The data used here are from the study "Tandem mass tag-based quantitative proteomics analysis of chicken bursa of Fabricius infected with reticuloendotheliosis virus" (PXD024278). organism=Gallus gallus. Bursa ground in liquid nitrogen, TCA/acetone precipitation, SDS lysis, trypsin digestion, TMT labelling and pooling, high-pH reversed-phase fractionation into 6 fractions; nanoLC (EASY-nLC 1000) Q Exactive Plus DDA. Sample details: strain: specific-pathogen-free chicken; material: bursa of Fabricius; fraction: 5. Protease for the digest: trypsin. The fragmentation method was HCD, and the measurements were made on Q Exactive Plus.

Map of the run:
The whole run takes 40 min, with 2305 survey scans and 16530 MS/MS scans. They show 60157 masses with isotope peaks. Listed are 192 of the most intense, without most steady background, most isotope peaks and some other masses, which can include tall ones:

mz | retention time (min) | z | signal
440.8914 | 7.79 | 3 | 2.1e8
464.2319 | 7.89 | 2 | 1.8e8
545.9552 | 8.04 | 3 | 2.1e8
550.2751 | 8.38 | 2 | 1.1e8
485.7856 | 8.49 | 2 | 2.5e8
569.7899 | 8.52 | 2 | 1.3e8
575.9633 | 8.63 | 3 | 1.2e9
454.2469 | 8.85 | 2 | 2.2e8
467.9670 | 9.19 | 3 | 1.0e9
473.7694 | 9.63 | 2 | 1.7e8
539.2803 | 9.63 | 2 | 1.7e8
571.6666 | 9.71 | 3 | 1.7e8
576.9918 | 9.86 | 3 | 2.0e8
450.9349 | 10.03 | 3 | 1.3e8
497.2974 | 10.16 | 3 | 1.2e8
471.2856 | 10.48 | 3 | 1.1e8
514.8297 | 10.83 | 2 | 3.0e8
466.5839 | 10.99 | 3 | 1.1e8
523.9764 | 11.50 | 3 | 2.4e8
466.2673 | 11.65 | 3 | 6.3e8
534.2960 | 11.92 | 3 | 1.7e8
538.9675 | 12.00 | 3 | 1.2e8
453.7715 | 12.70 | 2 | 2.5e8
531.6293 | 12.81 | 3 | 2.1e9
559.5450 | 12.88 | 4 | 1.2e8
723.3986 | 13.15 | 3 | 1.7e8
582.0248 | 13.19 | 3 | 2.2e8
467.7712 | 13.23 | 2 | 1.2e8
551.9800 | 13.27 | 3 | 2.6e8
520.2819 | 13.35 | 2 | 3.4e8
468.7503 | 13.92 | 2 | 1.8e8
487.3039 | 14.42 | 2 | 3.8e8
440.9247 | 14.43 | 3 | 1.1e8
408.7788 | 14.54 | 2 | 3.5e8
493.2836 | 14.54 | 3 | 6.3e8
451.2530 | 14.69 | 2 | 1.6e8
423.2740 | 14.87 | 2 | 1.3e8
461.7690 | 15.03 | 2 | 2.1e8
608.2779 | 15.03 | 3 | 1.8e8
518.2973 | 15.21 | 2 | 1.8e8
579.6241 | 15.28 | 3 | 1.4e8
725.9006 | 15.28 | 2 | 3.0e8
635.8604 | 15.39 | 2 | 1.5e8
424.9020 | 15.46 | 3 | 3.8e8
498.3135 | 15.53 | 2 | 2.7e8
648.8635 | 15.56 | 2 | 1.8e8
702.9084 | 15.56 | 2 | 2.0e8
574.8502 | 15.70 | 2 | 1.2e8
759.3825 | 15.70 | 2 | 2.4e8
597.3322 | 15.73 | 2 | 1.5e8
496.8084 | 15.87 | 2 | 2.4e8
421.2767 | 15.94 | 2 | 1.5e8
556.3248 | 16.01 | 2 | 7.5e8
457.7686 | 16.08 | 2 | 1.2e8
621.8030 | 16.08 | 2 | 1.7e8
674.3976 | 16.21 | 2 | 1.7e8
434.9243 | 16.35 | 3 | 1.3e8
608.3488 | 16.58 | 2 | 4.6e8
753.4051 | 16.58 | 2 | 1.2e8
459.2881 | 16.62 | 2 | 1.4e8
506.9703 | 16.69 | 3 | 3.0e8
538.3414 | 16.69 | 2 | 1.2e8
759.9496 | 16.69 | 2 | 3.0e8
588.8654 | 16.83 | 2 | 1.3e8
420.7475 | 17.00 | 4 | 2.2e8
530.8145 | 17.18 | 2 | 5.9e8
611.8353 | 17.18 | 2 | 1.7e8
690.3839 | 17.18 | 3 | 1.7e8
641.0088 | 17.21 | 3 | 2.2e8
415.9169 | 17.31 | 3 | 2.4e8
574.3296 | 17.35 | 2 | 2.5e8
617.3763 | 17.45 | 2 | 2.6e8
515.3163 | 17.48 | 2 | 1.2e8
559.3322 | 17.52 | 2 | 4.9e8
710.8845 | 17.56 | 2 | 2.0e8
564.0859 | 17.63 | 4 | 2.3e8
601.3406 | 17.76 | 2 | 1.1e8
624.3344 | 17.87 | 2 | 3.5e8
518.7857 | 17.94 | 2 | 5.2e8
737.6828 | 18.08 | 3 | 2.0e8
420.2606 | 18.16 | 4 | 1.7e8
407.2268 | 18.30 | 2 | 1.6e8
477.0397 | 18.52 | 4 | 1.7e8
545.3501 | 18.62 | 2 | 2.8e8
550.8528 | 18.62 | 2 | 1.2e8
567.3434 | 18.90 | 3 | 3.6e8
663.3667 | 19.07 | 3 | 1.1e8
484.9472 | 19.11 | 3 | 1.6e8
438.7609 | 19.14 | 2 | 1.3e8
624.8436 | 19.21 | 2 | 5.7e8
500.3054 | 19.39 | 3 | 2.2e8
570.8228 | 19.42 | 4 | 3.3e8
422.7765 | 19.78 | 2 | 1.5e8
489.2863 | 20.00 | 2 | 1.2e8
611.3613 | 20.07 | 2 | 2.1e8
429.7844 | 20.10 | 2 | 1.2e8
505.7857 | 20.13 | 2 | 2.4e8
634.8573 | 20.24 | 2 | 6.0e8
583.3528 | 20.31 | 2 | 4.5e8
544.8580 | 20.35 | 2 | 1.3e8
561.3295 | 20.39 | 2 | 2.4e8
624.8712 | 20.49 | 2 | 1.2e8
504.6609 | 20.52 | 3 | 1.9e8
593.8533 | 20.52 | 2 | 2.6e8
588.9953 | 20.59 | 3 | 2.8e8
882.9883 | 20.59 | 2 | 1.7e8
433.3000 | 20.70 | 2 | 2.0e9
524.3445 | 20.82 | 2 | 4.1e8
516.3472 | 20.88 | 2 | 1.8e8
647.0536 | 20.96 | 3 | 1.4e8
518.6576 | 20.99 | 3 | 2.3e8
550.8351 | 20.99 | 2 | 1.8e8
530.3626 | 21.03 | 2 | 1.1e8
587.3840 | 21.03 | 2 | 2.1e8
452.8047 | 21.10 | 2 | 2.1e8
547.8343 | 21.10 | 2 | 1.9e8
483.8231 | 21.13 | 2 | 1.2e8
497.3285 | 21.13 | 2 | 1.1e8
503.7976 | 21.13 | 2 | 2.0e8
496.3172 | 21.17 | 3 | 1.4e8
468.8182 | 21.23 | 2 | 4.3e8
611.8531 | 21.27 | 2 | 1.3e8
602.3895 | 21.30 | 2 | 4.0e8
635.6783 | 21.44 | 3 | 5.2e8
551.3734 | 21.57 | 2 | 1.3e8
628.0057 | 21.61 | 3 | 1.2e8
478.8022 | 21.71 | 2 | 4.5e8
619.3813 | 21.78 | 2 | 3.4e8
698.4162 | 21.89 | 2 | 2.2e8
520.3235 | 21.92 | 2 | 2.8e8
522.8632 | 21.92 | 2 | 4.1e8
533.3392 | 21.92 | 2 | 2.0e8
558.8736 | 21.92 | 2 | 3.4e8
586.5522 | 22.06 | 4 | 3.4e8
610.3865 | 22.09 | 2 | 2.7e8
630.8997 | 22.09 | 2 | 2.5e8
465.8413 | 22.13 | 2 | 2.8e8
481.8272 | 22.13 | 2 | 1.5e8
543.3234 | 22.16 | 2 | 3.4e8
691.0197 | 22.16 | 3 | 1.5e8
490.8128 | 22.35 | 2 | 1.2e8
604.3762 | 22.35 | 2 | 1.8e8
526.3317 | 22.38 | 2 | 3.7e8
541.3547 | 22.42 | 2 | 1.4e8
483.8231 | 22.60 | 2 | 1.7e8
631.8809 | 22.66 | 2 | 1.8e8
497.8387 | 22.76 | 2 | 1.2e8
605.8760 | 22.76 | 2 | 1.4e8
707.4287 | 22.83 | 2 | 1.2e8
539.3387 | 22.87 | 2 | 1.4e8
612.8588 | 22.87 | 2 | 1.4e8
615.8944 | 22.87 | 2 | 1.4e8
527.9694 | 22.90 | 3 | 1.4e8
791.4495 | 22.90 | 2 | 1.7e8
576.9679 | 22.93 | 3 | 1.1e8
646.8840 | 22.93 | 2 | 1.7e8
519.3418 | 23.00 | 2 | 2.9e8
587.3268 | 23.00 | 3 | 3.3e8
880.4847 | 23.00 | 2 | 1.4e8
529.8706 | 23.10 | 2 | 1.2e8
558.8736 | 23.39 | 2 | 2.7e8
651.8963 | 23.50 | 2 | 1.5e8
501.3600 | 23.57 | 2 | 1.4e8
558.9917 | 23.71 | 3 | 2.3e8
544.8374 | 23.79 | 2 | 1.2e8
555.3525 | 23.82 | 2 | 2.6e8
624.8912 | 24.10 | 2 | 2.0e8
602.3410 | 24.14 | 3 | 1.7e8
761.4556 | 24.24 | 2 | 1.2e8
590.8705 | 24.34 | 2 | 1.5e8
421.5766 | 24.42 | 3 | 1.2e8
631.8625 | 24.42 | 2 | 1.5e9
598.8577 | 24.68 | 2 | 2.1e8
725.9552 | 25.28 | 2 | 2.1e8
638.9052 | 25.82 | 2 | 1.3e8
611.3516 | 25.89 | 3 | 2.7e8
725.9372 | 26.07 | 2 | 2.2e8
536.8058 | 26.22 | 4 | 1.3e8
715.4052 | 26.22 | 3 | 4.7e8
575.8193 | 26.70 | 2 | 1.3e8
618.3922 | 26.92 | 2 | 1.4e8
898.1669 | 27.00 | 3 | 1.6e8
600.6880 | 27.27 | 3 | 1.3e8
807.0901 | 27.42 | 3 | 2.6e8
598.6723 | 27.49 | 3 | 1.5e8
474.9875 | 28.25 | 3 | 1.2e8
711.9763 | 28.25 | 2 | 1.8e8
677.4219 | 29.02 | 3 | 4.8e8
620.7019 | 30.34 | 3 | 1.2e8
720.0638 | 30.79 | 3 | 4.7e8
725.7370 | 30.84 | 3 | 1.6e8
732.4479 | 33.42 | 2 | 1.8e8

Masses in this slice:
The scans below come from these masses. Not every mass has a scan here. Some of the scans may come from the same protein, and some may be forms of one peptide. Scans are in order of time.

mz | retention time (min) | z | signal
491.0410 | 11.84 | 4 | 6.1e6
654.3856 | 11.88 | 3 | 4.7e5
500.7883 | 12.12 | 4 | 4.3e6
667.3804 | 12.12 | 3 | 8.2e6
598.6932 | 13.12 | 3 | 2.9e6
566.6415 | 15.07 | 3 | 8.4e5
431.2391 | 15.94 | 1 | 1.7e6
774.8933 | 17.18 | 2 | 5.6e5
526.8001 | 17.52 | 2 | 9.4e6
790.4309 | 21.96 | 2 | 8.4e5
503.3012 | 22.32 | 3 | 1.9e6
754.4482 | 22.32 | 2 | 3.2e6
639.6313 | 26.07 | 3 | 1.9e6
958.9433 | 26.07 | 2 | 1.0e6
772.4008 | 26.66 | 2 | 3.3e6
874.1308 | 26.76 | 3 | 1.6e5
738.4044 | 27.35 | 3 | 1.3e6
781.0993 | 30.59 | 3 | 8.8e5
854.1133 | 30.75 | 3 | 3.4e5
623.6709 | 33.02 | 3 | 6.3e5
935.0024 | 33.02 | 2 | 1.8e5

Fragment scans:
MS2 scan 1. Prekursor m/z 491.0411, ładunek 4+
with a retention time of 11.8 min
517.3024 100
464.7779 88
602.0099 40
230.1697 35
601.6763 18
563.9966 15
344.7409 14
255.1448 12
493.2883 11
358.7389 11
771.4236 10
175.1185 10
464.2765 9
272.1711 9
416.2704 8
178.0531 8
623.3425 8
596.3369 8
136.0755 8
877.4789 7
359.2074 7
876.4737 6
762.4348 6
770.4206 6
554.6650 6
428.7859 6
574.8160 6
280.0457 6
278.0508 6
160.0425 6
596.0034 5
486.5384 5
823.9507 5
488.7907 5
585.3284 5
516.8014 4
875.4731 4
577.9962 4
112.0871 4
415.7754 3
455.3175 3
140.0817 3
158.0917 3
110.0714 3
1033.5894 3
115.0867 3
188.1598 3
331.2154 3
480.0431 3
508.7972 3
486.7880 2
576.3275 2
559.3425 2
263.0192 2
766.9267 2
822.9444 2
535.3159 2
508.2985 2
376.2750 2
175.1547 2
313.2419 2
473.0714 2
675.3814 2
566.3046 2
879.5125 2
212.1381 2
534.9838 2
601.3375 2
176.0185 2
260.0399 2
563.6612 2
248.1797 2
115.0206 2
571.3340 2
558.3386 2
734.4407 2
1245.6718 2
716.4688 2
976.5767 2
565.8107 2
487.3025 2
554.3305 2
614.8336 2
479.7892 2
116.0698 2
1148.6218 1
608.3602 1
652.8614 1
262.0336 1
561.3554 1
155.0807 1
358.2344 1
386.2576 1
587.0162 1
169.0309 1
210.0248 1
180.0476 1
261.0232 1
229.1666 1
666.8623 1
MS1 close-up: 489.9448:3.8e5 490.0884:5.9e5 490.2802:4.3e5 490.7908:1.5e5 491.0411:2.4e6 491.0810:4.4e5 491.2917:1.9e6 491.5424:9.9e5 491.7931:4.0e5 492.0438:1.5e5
Assignment: (tmt)-EK(tmt)PN(deam)GPSYK(tmt)PR - 0.99
Annotated peaks: 517.3024 y7++; 464.7779 b4++; 230.1697 cleaved tag; 563.9966 b9+++; 255.1448 y2-NH3; 493.2883 b5++; 358.7389 b2++; 175.1185 y1; 272.1711 y2; 623.3425 y9++; 136.0755 immonium Y; 574.8160 y8++; 486.5384 parent-H2O++++; 488.7907 y6++; 585.3284 b7++; 112.0871 immonium R-NH3; 455.3175 int. K(tmt)P; 158.0917 y1-NH3; 1033.5894 y7; 331.2154 a1; 508.7972 y7-H2O++ M+1; 486.7880 parent-NH3++++; 576.3275 b7-H2O++; 535.3159 y10+++ M+1; 508.2985 y7-H2O++; 566.3046 y8-NH3++; 534.9838 y10+++; 1245.6718 y9; 716.4688 b2; 976.5767 y6; 565.8107 y8-H2O++; 614.8336 y9-NH3++; 479.7892 y6-H2O++; 1148.6218 y8; 608.3602 int. SYK(tmt); 155.0807 int. GP; 666.8623 b8++

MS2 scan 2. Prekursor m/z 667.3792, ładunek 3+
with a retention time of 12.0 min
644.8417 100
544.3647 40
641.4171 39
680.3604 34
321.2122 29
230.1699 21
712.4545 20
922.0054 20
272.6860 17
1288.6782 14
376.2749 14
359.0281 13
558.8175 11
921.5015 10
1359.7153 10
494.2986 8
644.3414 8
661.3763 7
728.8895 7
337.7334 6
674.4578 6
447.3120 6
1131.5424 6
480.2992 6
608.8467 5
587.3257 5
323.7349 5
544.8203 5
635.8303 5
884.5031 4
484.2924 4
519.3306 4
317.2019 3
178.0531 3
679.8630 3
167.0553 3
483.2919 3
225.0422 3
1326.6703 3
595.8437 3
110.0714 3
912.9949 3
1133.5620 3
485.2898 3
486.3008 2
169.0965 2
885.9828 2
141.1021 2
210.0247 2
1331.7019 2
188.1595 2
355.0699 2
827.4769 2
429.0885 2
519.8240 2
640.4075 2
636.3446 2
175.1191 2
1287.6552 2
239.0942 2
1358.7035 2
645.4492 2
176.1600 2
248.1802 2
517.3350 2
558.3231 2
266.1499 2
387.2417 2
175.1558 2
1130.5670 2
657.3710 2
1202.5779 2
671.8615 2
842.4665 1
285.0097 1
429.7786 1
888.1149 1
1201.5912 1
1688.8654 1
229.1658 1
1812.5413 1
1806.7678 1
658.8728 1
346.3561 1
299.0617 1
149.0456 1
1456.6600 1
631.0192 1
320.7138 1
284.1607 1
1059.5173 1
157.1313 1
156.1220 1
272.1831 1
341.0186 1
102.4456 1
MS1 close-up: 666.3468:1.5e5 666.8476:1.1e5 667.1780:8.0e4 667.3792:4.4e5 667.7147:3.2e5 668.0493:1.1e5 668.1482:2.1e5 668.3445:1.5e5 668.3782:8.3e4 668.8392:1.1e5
Assignment: (tmt)-SK(tmt)PSEEGDAPPAK(tmt) - 0.99
Annotated peaks: 644.8417 b8++; 544.3647 y3; 641.4171 y4; 680.3604 b9++; 321.2122 y4++; 230.1699 cleaved tag; 712.4545 y5; 272.6860 y3++; 1288.6782 b8; 376.2749 y1; 558.8175 b6++; 1359.7153 b9; 494.2986 b5++; 661.3763 parent-H2O+++; 728.8895 b10++; 337.7334 b2++; 674.4578 b2; 447.3120 y2; 587.3257 b7++; 635.8303 b8-H2O++; 884.5031 y7; 317.2019 b1; 1326.6703 y11; 485.2898 b5-H2O++; 169.0965 int. AP; 141.1021 int. AP-CO; 827.4769 y6; 266.1499 int. APP; 842.4665 y12++; 429.7786 b4++

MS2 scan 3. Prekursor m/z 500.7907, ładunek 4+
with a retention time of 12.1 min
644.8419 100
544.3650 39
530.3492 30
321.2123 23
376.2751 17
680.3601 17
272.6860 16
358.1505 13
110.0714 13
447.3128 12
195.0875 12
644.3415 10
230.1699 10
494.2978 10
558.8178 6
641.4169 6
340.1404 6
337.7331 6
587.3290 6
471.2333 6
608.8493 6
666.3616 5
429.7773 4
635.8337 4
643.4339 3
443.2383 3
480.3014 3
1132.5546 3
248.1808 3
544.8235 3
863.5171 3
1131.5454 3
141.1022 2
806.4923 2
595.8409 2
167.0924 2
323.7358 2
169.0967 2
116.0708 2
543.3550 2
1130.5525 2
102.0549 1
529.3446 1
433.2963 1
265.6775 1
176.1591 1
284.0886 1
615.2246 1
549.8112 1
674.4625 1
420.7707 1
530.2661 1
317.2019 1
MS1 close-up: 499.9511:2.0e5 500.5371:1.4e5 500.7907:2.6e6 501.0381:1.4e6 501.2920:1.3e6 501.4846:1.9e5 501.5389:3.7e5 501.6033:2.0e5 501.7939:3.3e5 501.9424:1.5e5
The same neutral mass as scan 2, in a different charge state and at about the same time. The peaks in common include that scan's b8++, b9++, y1, y2, y3, y3++, y4 and y4++.
Assignment: (tmt)-SK(tmt)PSEEGDAPPAK(tmt) - 0.90
Annotated peaks: 644.8419 b8++; 544.3650 y3; 321.2123 y4++; 376.2751 y1; 680.3601 b9++; 272.6860 y3++; 447.3128 y2; 230.1699 cleaved tag; 494.2978 b5++; 558.8178 b6++; 641.4169 y4; 337.7331 b2++; 587.3290 b7++; 429.7773 b4++; 635.8337 b8-H2O++; 141.1022 int. AP-CO; 169.0967 int. AP; 102.0549 immonium E; 615.2246 int. PSEEGD; 549.8112 b6-H2O++; 674.4625 b2; 420.7707 b4-H2O++; 317.2019 b1

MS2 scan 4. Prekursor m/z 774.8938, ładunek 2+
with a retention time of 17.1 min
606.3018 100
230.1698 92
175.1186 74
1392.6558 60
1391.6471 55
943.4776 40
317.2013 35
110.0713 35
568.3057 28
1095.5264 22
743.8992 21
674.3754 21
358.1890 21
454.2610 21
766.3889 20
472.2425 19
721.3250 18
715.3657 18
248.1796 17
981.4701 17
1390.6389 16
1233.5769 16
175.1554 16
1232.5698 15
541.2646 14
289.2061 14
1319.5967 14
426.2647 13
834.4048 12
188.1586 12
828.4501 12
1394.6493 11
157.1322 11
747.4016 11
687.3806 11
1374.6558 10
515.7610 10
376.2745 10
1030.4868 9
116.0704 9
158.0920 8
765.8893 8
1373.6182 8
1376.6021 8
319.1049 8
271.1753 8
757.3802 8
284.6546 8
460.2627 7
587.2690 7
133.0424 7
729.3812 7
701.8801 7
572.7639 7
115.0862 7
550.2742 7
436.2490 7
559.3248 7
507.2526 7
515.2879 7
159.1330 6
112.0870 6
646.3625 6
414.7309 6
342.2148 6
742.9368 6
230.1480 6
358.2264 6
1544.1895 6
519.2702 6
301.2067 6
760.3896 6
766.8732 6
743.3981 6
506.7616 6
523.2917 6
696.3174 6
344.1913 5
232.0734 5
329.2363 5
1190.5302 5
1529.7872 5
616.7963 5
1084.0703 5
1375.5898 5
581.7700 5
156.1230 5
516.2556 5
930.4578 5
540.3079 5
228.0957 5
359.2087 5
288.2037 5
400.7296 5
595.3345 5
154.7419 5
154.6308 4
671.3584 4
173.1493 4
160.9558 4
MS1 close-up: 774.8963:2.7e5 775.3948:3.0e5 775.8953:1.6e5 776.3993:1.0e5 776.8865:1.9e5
Assignment: (tmt)-SHNFLDSC(cam)ALR - 0.99
Annotated peaks: 606.3018 y5; 230.1698 cleaved tag; 175.1186 y1; 943.4776 b6; 317.2013 b1; 110.0713 immonium H; 568.3057 b3; 1095.5264 y9; 454.2610 b2; 766.3889 parent-NH3++; 472.2425 b6++; 721.3250 y6; 715.3657 b4; 981.4701 y8; 1233.5769 y10 M+1; 1232.5698 y10; 289.2061 a1; 426.2647 a2; 834.4048 y7; 828.4501 b5; 687.3806 a4; 1374.6558 b10; 515.7610 b7++; 158.0920 y1-NH3; 765.8893 parent-H2O++; 319.1049 int. SC(cam)A; 271.1753 y2-NH3; 587.2690 b8-NH3++; 133.0424 immonium C(cam); 436.2490 b2-H2O; 507.2526 b7-NH3++; 112.0870 immonium R-NH3; 414.7309 b5++; 342.2148 y3-NH3; 519.2702 y4; 506.7616 b7-H2O++; 232.0734 int. C(cam)A; 1190.5302 b8; 616.7963 y10++; 540.3079 a3; 288.2037 y2

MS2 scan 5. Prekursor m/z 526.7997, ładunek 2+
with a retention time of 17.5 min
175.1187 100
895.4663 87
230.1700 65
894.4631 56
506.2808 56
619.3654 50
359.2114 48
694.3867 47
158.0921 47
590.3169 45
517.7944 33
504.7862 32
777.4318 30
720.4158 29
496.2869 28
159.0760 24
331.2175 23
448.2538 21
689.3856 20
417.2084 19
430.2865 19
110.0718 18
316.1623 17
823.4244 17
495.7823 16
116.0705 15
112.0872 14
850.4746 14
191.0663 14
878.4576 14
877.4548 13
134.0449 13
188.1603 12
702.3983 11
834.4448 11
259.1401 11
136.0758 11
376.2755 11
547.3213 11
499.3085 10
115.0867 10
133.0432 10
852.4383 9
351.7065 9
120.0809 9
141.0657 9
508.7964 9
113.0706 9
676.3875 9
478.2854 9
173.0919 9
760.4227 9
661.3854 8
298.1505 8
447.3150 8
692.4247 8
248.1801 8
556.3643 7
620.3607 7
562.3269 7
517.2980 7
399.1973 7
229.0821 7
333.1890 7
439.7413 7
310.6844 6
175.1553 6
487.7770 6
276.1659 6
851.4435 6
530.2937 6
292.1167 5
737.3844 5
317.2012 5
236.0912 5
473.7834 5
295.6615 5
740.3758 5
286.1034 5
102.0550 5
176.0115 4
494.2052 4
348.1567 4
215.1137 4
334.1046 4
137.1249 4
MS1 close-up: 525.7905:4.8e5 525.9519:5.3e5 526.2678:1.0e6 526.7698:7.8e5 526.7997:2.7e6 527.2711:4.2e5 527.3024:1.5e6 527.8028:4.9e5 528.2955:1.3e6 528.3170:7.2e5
Assignment: (tmt)-EFLTGTR - 0.99
Annotated peaks: 175.1187 y1; 230.1700 cleaved tag; 506.2808 b2; 619.3654 b3; 359.2114 b1; 694.3867 y6; 158.0921 y1-NH3; 517.7944 parent-H2O++; 777.4318 b5; 720.4158 b4; 159.0760 int. TG; 331.2175 a1; 417.2084 y4-NH3; 316.1623 y3-NH3; 112.0872 immonium R-NH3; 702.3983 b4-H2O; 259.1401 y2-NH3; 547.3213 y5; 120.0809 immonium F; 141.0657 int. TG-H2O; 478.2854 a2; 333.1890 y3; 276.1659 y2; 530.2937 y5-NH3; 102.0550 immonium E

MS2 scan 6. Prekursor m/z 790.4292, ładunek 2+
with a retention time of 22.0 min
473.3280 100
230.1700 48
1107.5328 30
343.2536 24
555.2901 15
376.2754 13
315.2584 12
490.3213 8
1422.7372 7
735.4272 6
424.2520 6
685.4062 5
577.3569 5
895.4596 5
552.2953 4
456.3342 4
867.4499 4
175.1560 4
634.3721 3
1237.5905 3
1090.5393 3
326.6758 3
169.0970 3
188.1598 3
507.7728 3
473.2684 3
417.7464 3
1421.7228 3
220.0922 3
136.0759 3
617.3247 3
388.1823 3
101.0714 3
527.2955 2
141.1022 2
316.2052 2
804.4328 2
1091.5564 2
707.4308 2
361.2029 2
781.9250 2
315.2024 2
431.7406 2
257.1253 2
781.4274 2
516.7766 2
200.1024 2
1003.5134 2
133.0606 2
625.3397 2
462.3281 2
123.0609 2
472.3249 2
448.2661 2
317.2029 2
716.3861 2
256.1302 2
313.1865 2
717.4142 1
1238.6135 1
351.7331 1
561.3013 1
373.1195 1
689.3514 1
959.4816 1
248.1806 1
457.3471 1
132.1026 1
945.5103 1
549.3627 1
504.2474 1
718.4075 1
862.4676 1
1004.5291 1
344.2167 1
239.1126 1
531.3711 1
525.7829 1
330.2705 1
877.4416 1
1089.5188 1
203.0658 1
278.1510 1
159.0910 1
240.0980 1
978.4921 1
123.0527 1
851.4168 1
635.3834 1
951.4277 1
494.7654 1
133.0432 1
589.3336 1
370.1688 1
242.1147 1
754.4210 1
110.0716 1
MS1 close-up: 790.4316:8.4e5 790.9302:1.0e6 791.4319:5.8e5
Assignment: (tmt)-IFSGTC(cam)PDPK(tmt) - 0.99
Annotated peaks: 473.3280 y2; 230.1700 cleaved tag; 1107.5328 b8; 343.2536 b1; 376.2754 y1; 315.2584 a1; 490.3213 b2; 735.4272 b5; 685.4062 y4; 577.3569 b3; 895.4596 b6; 634.3721 b4; 1090.5393 y8; 707.4308 a5; 781.9250 parent-NH3++; 781.4274 parent-H2O++; 1003.5134 y7; 462.3281 a2; 717.4142 b5-H2O; 373.1195 int. C(cam)PD; 549.3627 a3; 877.4416 b6-H2O; 1089.5188 b8-H2O; 133.0432 immonium C(cam)

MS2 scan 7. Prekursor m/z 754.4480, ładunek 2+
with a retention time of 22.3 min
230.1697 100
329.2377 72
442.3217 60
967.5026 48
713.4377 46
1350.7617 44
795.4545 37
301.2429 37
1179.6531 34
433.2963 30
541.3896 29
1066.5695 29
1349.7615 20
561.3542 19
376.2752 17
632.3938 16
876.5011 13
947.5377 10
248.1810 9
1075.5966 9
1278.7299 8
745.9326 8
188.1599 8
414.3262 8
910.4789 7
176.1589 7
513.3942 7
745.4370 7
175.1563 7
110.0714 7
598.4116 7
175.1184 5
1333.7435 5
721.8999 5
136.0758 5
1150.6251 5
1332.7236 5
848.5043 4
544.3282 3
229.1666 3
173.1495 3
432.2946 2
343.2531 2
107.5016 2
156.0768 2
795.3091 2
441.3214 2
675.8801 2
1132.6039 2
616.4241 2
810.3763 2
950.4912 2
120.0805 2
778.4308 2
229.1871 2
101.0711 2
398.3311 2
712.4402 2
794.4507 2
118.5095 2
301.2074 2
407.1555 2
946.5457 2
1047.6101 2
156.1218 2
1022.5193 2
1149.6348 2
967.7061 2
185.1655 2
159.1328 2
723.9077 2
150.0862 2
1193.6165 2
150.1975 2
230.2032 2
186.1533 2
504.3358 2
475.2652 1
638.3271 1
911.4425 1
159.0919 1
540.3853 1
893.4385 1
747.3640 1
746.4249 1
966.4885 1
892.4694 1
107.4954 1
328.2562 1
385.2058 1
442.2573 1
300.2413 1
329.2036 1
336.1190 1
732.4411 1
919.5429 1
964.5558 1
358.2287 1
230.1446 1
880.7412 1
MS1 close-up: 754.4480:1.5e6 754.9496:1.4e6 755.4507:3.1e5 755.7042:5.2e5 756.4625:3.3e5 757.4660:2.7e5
Assignment: (tmt)-VLVGDYAQGK(tmt) - 0.99
Annotated peaks: 230.1697 cleaved tag; 329.2377 b1; 442.3217 b2; 967.5026 y7; 713.4377 b5; 795.4545 y5; 301.2429 a1; 1179.6531 y9; 433.2963 y2; 541.3896 b3; 1066.5695 y8; 561.3542 y3; 376.2752 y1; 632.3938 y4; 876.5011 b6; 947.5377 b7; 1075.5966 b8; 745.9326 parent-NH3++; 414.3262 a2; 910.4789 y6; 513.3942 a3; 745.4370 parent-H2O++; 598.4116 b4; 136.0758 immonium Y; 848.5043 a6; 544.3282 y3-NH3; 778.4308 y5-NH3; 101.0711 immonium Q; 407.1555 int. GDYA; 892.4694 y6-H2O; 385.2058 int. LVGD; 336.1190 int. GDY; 919.5429 a7

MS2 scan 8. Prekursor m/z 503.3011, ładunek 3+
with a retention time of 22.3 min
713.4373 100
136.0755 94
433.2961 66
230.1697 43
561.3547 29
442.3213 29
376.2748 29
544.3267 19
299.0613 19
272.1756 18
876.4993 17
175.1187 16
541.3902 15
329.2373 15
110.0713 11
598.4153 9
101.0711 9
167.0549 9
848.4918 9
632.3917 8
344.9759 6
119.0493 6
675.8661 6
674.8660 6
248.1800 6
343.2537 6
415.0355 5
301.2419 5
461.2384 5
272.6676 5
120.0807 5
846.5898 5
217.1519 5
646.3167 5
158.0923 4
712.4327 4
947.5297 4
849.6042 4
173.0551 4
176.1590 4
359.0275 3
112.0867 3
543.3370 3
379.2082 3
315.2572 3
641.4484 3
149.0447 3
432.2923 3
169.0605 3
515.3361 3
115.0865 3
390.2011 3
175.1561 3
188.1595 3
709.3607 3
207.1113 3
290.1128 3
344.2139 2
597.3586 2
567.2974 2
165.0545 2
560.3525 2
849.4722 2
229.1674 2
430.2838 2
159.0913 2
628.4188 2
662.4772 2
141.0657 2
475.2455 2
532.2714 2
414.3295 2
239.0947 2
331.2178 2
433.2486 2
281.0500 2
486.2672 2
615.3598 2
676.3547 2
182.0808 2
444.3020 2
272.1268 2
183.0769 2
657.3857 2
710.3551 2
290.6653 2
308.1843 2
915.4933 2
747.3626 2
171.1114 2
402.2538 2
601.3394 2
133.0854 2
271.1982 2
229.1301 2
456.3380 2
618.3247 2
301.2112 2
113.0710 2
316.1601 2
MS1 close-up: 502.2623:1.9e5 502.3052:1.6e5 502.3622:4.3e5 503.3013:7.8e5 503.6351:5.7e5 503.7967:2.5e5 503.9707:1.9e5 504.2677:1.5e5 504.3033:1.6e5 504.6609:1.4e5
Same neutral mass as scan 7, at another charge and at about the same time. Shared peaks include scan 7's b4, b5, b6, b7, y1, y2, y3 and y4.
Assignment: (tmt)-VLVGDYAQGK(tmt) - 0.99
Annotated peaks: 713.4373 b5; 136.0755 immonium Y; 433.2961 y2; 230.1697 cleaved tag; 561.3547 y3; 442.3213 b2; 376.2748 y1; 544.3267 y3-NH3; 876.4993 b6; 541.3902 b3; 329.2373 b1; 598.4153 b4; 101.0711 immonium Q; 632.3917 y4; 301.2419 a1; 272.6676 y3-NH3++; 217.1519 y2++; 947.5297 b7; 173.0551 int. GD; 475.2455 y7-H2O++; 414.3295 a2; 615.3598 y4-NH3; 308.1843 y4-NH3++

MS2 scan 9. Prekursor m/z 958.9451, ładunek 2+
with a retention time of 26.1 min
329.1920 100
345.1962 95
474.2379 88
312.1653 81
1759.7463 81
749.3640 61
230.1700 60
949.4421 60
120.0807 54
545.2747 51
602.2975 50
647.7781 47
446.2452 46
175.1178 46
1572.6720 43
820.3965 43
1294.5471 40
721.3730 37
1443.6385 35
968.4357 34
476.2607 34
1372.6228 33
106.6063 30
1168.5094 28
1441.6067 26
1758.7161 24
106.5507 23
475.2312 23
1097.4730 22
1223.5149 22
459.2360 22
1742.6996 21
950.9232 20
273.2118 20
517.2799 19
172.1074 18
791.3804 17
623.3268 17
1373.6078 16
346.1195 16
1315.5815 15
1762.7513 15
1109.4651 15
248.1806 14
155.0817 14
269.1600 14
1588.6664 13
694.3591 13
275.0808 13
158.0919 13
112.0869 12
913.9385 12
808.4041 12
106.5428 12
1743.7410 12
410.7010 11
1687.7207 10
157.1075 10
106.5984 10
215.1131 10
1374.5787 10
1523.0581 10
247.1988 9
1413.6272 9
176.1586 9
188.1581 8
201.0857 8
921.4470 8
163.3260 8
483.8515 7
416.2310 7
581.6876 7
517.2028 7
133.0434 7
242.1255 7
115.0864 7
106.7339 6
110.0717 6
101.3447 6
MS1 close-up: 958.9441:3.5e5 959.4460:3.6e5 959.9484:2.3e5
Assignment: (tmt)-DEAGFAEC(cam)NAFFPGR - 0.99
Annotated peaks: 329.1920 y3; 345.1962 b1; 474.2379 b2; 312.1653 y3-NH3; 749.3640 b5; 230.1700 cleaved tag; 949.4421 b7; 120.0807 immonium F; 545.2747 b3; 602.2975 b4; 446.2452 a2; 175.1178 y1; 1572.6720 y14; 820.3965 b6; 1294.5471 b10; 721.3730 a5; 1443.6385 y13; 968.4357 y8; 476.2607 y4; 1168.5094 y10; 1441.6067 b11; 1097.4730 y9; 1223.5149 b9; 459.2360 y4-NH3; 517.2799 a3; 791.3804 y7-NH3; 623.3268 y5; 1315.5815 y11; 1109.4651 b8; 155.0817 int. PG; 1588.6664 b12; 694.3591 y6; 275.0808 int. C(cam)N; 158.0919 y1-NH3; 112.0869 immonium R-NH3; 808.4041 y7; 157.1075 y1-H2O; 215.1131 y2-NH3; 1413.6272 a11; 201.0857 int. EA; 921.4470 a7; 133.0434 immonium C(cam)

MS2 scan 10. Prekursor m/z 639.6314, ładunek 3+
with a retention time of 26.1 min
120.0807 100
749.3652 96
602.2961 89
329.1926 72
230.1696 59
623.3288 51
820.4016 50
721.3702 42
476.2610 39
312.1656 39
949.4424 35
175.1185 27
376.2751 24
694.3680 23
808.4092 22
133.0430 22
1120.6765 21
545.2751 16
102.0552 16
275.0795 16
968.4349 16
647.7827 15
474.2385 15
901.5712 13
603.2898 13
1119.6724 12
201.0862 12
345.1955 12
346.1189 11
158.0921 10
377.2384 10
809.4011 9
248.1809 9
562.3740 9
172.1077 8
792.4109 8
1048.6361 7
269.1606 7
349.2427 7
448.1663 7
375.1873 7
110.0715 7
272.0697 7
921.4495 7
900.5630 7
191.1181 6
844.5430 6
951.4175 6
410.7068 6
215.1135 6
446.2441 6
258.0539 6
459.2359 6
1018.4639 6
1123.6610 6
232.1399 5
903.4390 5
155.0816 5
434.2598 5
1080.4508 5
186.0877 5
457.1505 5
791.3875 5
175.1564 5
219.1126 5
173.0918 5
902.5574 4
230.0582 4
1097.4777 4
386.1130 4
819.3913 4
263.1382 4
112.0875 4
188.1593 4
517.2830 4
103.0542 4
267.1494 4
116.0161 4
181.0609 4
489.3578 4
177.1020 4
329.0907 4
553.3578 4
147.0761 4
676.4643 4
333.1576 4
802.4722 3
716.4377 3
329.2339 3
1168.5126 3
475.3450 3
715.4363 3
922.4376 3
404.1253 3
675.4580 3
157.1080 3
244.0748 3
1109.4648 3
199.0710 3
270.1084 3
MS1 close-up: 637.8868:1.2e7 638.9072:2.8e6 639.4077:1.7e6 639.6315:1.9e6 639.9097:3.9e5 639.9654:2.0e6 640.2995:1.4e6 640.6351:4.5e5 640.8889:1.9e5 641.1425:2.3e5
The same neutral mass as scan 9, at another charge and at about the same time. Shared peaks include that scan's y3, y4, y5, y6, y7, y8, y9 and y10.
Assignment: (tmt)-DEAGFAEC(cam)NAFFPGR - 0.99
Annotated peaks: 120.0807 immonium F; 749.3652 b5; 602.2961 b4; 329.1926 y3; 230.1696 cleaved tag; 623.3288 y5; 820.4016 b6; 721.3702 a5; 476.2610 y4; 312.1656 y5++; 949.4424 b7; 175.1185 y1; 694.3680 y6; 808.4092 y7; 133.0430 immonium C(cam); 545.2751 b3; 102.0552 immonium E; 275.0795 int. C(cam)N; 968.4349 y8; 474.2385 b2; 201.0862 int. EA; 345.1955 b1; 346.1189 int. C(cam)NA; 158.0921 y1-NH3; 792.4109 a6; 921.4495 a7; 191.1181 int. FA-CO; 951.4175 y8-NH3; 215.1135 y2-NH3; 446.2441 a2; 459.2359 y4-NH3; 232.1399 y2; 155.0816 int. PG; 1080.4508 y9-NH3; 186.0877 int. NA; 791.3875 y7-NH3; 219.1126 int. FA; 173.0918 int. EA-CO; 1097.4777 y9; 386.1130 int. EC(cam)N-H2O; 112.0875 immonium R-NH3; 517.2830 a3; 333.1576 int. NAF; 1168.5126 y10; 404.1253 int. EC(cam)N; 157.1080 y1-H2O; 1109.4648 b8

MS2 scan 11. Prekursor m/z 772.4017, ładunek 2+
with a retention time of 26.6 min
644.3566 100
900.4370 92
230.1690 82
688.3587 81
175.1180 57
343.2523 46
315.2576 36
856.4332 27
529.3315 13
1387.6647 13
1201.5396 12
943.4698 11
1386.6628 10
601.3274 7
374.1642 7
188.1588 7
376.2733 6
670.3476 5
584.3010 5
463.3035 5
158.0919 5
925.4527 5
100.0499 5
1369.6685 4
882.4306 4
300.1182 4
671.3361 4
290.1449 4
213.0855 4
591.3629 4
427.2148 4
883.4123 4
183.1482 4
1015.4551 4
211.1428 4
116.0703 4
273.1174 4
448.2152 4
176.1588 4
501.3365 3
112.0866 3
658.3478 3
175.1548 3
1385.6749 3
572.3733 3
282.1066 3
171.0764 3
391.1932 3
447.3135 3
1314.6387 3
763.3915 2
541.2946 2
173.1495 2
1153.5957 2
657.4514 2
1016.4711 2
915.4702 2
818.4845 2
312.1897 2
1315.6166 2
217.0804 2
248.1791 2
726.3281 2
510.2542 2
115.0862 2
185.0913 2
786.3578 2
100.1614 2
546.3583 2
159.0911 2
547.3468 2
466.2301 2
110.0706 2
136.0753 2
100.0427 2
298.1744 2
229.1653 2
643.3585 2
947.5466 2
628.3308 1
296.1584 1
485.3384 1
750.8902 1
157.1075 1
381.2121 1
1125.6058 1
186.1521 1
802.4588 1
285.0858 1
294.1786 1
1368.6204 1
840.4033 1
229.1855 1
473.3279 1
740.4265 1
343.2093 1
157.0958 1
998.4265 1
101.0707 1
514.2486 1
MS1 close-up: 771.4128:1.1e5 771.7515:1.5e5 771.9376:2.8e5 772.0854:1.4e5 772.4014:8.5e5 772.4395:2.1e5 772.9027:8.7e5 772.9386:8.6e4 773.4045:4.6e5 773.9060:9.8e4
Assignment: (tmt)-IWDPDSPLTDR - 0.99
Annotated peaks: 644.3566 b3; 900.4370 y8; 230.1690 cleaved tag; 688.3587 y6; 175.1180 y1; 343.2523 b1; 315.2576 a1; 856.4332 b5; 529.3315 b2; 1201.5396 y10; 943.4698 b6; 601.3274 y5; 374.1642 y3-NH3; 670.3476 y6-H2O; 584.3010 y5-NH3; 158.0919 y1-NH3; 925.4527 b6-H2O; 1369.6685 b10; 882.4306 y8-H2O; 300.1182 int. PDS; 671.3361 y6-NH3; 290.1449 y2; 213.0855 int. DP; 427.2148 int. PLTD; 883.4123 y8-NH3; 183.1482 int. PL-CO; 1015.4551 y9; 211.1428 int. PL; 273.1174 y2-NH3; 501.3365 a2; 112.0866 immonium R-NH3; 282.1066 int. PDS-H2O; 391.1932 y3; 763.3915 parent-H2O++; 1153.5957 b8; 915.4702 a6; 312.1897 int. PLT; 217.0804 int. TD; 510.2542 int. PDSPL; 185.0913 int. SP; 786.3578 y7-NH3; 159.0911 immonium W; 298.1744 int. SPL; 157.1075 y1-H2O; 1125.6058 a8; 294.1786 int. PLT-H2O; 157.0958 int. SP-CO; 998.4265 y9-NH3

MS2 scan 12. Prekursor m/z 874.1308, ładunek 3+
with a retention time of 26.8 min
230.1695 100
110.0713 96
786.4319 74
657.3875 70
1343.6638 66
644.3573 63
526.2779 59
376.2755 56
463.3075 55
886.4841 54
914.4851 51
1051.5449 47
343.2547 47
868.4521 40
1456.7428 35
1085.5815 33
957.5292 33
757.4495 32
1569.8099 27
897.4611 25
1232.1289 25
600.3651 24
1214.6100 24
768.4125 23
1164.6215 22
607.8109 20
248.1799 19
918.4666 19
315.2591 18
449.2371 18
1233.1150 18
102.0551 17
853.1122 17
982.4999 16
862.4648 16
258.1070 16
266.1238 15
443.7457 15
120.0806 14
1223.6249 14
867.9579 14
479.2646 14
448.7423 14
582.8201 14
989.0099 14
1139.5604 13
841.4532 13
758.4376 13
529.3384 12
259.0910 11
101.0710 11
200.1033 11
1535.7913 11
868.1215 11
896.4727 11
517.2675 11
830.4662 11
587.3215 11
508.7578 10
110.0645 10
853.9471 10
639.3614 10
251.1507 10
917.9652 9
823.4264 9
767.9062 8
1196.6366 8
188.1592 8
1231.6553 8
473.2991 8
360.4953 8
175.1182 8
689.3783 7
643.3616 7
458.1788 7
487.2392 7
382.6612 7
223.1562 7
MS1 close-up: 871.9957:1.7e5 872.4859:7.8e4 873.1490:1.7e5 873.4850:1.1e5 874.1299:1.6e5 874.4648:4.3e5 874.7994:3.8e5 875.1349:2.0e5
Assignment: (tmt)-LWDLEAQEEILHQEGHSK(tmt) - 0.99
Annotated peaks: 230.1695 cleaved tag; 110.0713 immonium H; 786.4319 y5; 657.3875 y4; 1343.6638 b9; 644.3573 b3; 526.2779 y7++; 376.2755 y1; 463.3075 y2; 886.4841 b5; 914.4851 y6; 1051.5449 y7; 343.2547 b1; 868.4521 parent-NH3+++; 1456.7428 b10; 1085.5815 b7; 957.5292 b6; 757.4495 b4; 1569.8099 b11; 897.4611 y6-NH3; 600.3651 y3; 1214.6100 b8; 768.4125 y11++; 1164.6215 y8; 918.4666 b13++ M+1; 315.2591 a1; 449.2371 y6-NH3++; 102.0551 immonium E; 982.4999 b14++; 258.1070 int. QE; 266.1238 int. HQ; 867.9579 y13++; 448.7423 y6-H2O++; 582.8201 y8++; 989.0099 y15++; 1139.5604 y17++; 529.3384 b2; 259.0910 int. EE; 101.0710 immonium Q; 200.1033 int. AQ; 1535.7913 y11; 868.1215 parent-H2O+++; 896.4727 y6-H2O; 517.2675 y7-H2O++; 853.9471 b12++; 639.3614 y9++; 251.1507 int. LH; 917.9652 b13++; 823.4264 y12-H2O++; 223.1562 y2-H2O++

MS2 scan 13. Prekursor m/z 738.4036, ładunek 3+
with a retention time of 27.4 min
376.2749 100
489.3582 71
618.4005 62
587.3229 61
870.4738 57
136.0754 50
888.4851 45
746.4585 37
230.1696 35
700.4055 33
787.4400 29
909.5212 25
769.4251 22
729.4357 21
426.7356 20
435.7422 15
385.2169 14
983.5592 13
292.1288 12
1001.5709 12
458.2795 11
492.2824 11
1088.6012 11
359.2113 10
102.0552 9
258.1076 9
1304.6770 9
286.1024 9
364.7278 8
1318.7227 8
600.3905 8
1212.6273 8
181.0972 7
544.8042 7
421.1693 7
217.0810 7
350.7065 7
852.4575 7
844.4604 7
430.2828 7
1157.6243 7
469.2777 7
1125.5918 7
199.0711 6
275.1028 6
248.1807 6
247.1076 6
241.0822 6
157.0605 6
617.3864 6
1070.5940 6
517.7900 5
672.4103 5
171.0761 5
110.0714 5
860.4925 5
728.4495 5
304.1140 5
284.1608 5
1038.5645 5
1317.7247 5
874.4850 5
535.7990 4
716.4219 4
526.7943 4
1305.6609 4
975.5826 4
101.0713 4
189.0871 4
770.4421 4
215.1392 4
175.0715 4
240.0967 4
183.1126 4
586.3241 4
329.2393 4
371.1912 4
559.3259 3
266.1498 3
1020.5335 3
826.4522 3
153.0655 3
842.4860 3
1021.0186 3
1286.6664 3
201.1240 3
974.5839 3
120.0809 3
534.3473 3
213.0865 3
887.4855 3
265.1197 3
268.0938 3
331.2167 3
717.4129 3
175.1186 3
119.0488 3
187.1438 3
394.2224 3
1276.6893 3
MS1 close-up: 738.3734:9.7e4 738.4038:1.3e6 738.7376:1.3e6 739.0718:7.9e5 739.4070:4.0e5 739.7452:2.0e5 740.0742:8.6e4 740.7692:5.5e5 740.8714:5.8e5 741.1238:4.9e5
Assignment: (tmt)-EVEISTISSEYQEIK(tmt) - 0.99
Annotated peaks: 376.2749 y1; 489.3582 y2; 618.4005 y3; 587.3229 b3; 870.4738 b6-H2O; 136.0754 immonium Y; 888.4851 b6; 746.4585 y4; 230.1696 cleaved tag; 700.4055 b4; 787.4400 b5; 909.5212 y5; 769.4251 b5-H2O; 729.4357 y4-NH3; 983.5592 b7-H2O; 292.1288 int. YQ; 1001.5709 b7; 458.2795 b2; 1088.6012 b8; 359.2113 b1; 102.0552 immonium E; 258.1076 int. QE; 1304.6770 b10; 286.1024 int. SSE-H2O; 364.7278 y4-H2O++; 600.3905 y3-H2O; 1212.6273 y8; 421.1693 int. EYQ; 217.0810 int. SE; 430.2828 a2; 1157.6243 b9-H2O; 1125.5918 y7; 199.0711 int. SE-H2O; 157.0605 int. SS-H2O; 1070.5940 b8-H2O; 672.4103 a4; 171.0761 int. ST-H2O; 860.4925 a6; 728.4495 y4-H2O; 304.1140 int. SSE; 1038.5645 y6; 101.0713 immonium Q; 189.0871 int. ST; 215.1392 int. TI; 175.0715 int. SS; 240.0967 int. QE-H2O; 183.1126 int. IS-H2O; 371.1912 int. QEI; 559.3259 a3; 1286.6664 b10-H2O; 201.1240 int. IS; 331.2167 a1; 187.1438 int. TI-CO

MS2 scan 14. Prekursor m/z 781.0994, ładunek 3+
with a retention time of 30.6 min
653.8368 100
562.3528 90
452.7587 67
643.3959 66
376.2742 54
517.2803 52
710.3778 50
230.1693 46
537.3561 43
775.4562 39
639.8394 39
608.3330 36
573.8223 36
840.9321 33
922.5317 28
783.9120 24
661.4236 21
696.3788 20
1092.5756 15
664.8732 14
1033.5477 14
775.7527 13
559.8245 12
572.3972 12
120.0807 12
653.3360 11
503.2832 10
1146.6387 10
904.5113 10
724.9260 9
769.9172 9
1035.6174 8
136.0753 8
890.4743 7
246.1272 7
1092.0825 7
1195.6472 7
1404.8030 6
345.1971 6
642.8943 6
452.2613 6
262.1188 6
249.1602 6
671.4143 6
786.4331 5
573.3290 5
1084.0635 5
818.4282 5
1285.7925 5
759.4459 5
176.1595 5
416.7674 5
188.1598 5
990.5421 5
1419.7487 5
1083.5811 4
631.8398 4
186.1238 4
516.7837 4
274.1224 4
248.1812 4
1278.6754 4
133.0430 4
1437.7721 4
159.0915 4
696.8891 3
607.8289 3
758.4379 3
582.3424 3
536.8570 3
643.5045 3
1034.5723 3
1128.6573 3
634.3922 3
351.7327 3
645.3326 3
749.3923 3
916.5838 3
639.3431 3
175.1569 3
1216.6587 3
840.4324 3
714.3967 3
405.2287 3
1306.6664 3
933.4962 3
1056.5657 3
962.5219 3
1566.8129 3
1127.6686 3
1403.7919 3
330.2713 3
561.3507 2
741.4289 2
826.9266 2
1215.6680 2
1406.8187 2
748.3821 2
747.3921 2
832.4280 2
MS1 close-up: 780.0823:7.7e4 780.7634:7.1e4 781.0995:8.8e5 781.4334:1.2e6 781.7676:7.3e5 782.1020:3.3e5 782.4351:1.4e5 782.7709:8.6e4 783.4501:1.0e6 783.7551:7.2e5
Assignment: (tmt)-DK(tmt)SDEIC(cam)LFNVWK(tmt) - 0.99
Annotated peaks: 653.8368 b7++; 562.3528 y2; 452.7587 b4++; 376.2742 y1; 517.2803 b5++; 710.3778 b8++; 230.1693 cleaved tag; 775.4562 y4; 573.8223 b6++; 840.9321 b10++; 922.5317 y5; 783.9120 b9++; 661.4236 y3; 1033.5477 b5; 120.0807 immonium F; 1146.6387 b6; 904.5113 b4; 1035.6174 y6; 890.4743 b11++; 246.1272 int. IC(cam)-CO; 1195.6472 y7; 345.1971 b1; 262.1188 int. FN; 990.5421 y12-NH3++; 1419.7487 b8; 274.1224 int. IC(cam); 1278.6754 a7; 133.0430 immonium C(cam); 1437.7721 y9; 159.0915 immonium W; 758.4379 y4-NH3; 351.7327 b2++; 1306.6664 b7; 1566.8129 b9; 832.4280 b10-NH3++

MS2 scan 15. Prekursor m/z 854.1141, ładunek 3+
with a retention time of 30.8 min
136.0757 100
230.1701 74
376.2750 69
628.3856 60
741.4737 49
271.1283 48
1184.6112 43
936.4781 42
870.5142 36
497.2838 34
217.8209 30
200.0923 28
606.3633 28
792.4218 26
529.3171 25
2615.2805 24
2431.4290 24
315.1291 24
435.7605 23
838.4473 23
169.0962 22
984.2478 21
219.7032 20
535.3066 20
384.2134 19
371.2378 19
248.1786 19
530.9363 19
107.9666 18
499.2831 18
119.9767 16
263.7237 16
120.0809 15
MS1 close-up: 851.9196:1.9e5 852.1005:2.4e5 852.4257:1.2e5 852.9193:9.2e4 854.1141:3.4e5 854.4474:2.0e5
Assignment: (tmt)-VAEVIEQADYLYGSGETEK(tmt) with an M+1 precursor - 0.90
Annotated peaks: 136.0757 immonium Y; 230.1701 cleaved tag; 376.2750 y1; 628.3856 b4; 741.4737 b5; 936.4781 y7; 870.5142 b6; 606.3633 y3; 792.4218 y5; 529.3171 b3; 315.1291 int. QAD

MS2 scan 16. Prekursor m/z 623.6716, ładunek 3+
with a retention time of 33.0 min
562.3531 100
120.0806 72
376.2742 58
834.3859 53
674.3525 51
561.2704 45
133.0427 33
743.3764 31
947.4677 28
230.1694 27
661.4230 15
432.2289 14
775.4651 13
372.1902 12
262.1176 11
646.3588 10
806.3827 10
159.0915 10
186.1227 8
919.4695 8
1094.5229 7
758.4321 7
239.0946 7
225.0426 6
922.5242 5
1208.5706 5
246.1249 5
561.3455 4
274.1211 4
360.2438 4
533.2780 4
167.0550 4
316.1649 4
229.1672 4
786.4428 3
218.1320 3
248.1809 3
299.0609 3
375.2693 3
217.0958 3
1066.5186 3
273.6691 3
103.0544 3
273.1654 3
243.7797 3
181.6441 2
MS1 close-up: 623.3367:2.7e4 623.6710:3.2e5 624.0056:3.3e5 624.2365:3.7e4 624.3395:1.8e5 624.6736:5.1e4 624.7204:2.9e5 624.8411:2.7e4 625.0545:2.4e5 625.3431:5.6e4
Against scan 14, the neutral mass is about 472.28 Da lighter. The peaks in common include scan 14's y1, y2, y3, y4 and y5. Moved by the same mass: scan 14's b4 to 432.2289 (b2 here), b5 to 561.2704 (b3 here), b6 to 674.3525 (b4 here), b7 to 834.3859 (b5 here), b8 to 947.4677 (b6 here).
Assignment: (tmt)-SDEIC(cam)LFNVWK(tmt) - 0.99
Annotated peaks: 562.3531 y2; 120.0806 immonium F; 376.2742 y1; 834.3859 b5; 674.3525 b4; 561.2704 b3; 133.0427 immonium C(cam); 947.4677 b6; 230.1694 cleaved tag; 661.4230 y3; 432.2289 b2; 775.4651 y4; 262.1176 int. FN; 646.3588 y8-NH3++; 159.0915 immonium W; 919.4695 a6; 1094.5229 b7; 758.4321 y4-NH3; 922.5242 y5; 1208.5706 b8; 246.1249 int. IC(cam)-CO; 274.1211 int. IC(cam); 533.2780 a3; 273.1654 y2-NH3++

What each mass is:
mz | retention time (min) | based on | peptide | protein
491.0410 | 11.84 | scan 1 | (tmt)-EK(tmt)PN(deam)GPSYK(tmt)PR | ZC3HAV1
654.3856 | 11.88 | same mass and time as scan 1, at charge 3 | (tmt)-EK(tmt)PN(deam)GPSYK(tmt)PR | ZC3HAV1
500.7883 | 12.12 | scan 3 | (tmt)-SK(tmt)PSEEGDAPPAK(tmt) | PRPF4
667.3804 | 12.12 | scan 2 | (tmt)-SK(tmt)PSEEGDAPPAK(tmt) | PRPF4
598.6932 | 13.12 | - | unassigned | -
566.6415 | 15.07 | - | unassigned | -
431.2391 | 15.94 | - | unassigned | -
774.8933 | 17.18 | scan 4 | (tmt)-SHNFLDSC(cam)ALR | ZC3HAV1
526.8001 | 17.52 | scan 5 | (tmt)-EFLTGTR | ZC3HAV1
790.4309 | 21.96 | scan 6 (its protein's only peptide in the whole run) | (tmt)-IFSGTC(cam)PDPK(tmt) | VCPIP1 (rests on one peptide)
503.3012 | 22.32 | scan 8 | (tmt)-VLVGDYAQGK(tmt) | ZC3HAV1
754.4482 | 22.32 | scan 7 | (tmt)-VLVGDYAQGK(tmt) | ZC3HAV1
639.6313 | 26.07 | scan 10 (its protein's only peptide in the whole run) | (tmt)-DEAGFAEC(cam)NAFFPGR | ENDOD1 (rests on one peptide)
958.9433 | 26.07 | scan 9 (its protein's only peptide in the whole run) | (tmt)-DEAGFAEC(cam)NAFFPGR | ENDOD1 (rests on one peptide)
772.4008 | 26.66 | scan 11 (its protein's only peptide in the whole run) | (tmt)-IWDPDSPLTDR | MTA3 (rests on one peptide)
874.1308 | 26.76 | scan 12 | (tmt)-LWDLEAQEEILHQEGHSK(tmt) | PRPF4
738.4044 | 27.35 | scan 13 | (tmt)-EVEISTISSEYQEIK(tmt) | ZC3HAV1
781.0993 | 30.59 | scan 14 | (tmt)-DK(tmt)SDEIC(cam)LFNVWK(tmt) | ZC3HAV1
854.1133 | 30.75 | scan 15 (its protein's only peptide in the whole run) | (tmt)-VAEVIEQADYLYGSGETEK(tmt) with an M+1 precursor | RMDN1 (rests on one peptide)
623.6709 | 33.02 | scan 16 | (tmt)-SDEIC(cam)LFNVWK(tmt) | ZC3HAV1
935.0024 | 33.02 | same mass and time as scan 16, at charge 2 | (tmt)-SDEIC(cam)LFNVWK(tmt) | ZC3HAV1

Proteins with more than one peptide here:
- Scans 1, 4, 5, 7, 8, 13, 14 and 16: 7 peptides of Zinc finger CCCH-type containing, antiviral 1 (ZC3HAV1, A0A8V0ZRG1). These scans cover residues 181-191, 221-231, 287-293, 313-325, 527-541 and 649-658 of its 714 residues.
- Scans 2, 3 and 12: 2 peptides of U4/U6 small nuclear ribonucleoprotein Prp4 (PRPF4, A0A8V1AGK5). These scans cover residues 113-125 and 448-465 of its 621 residues.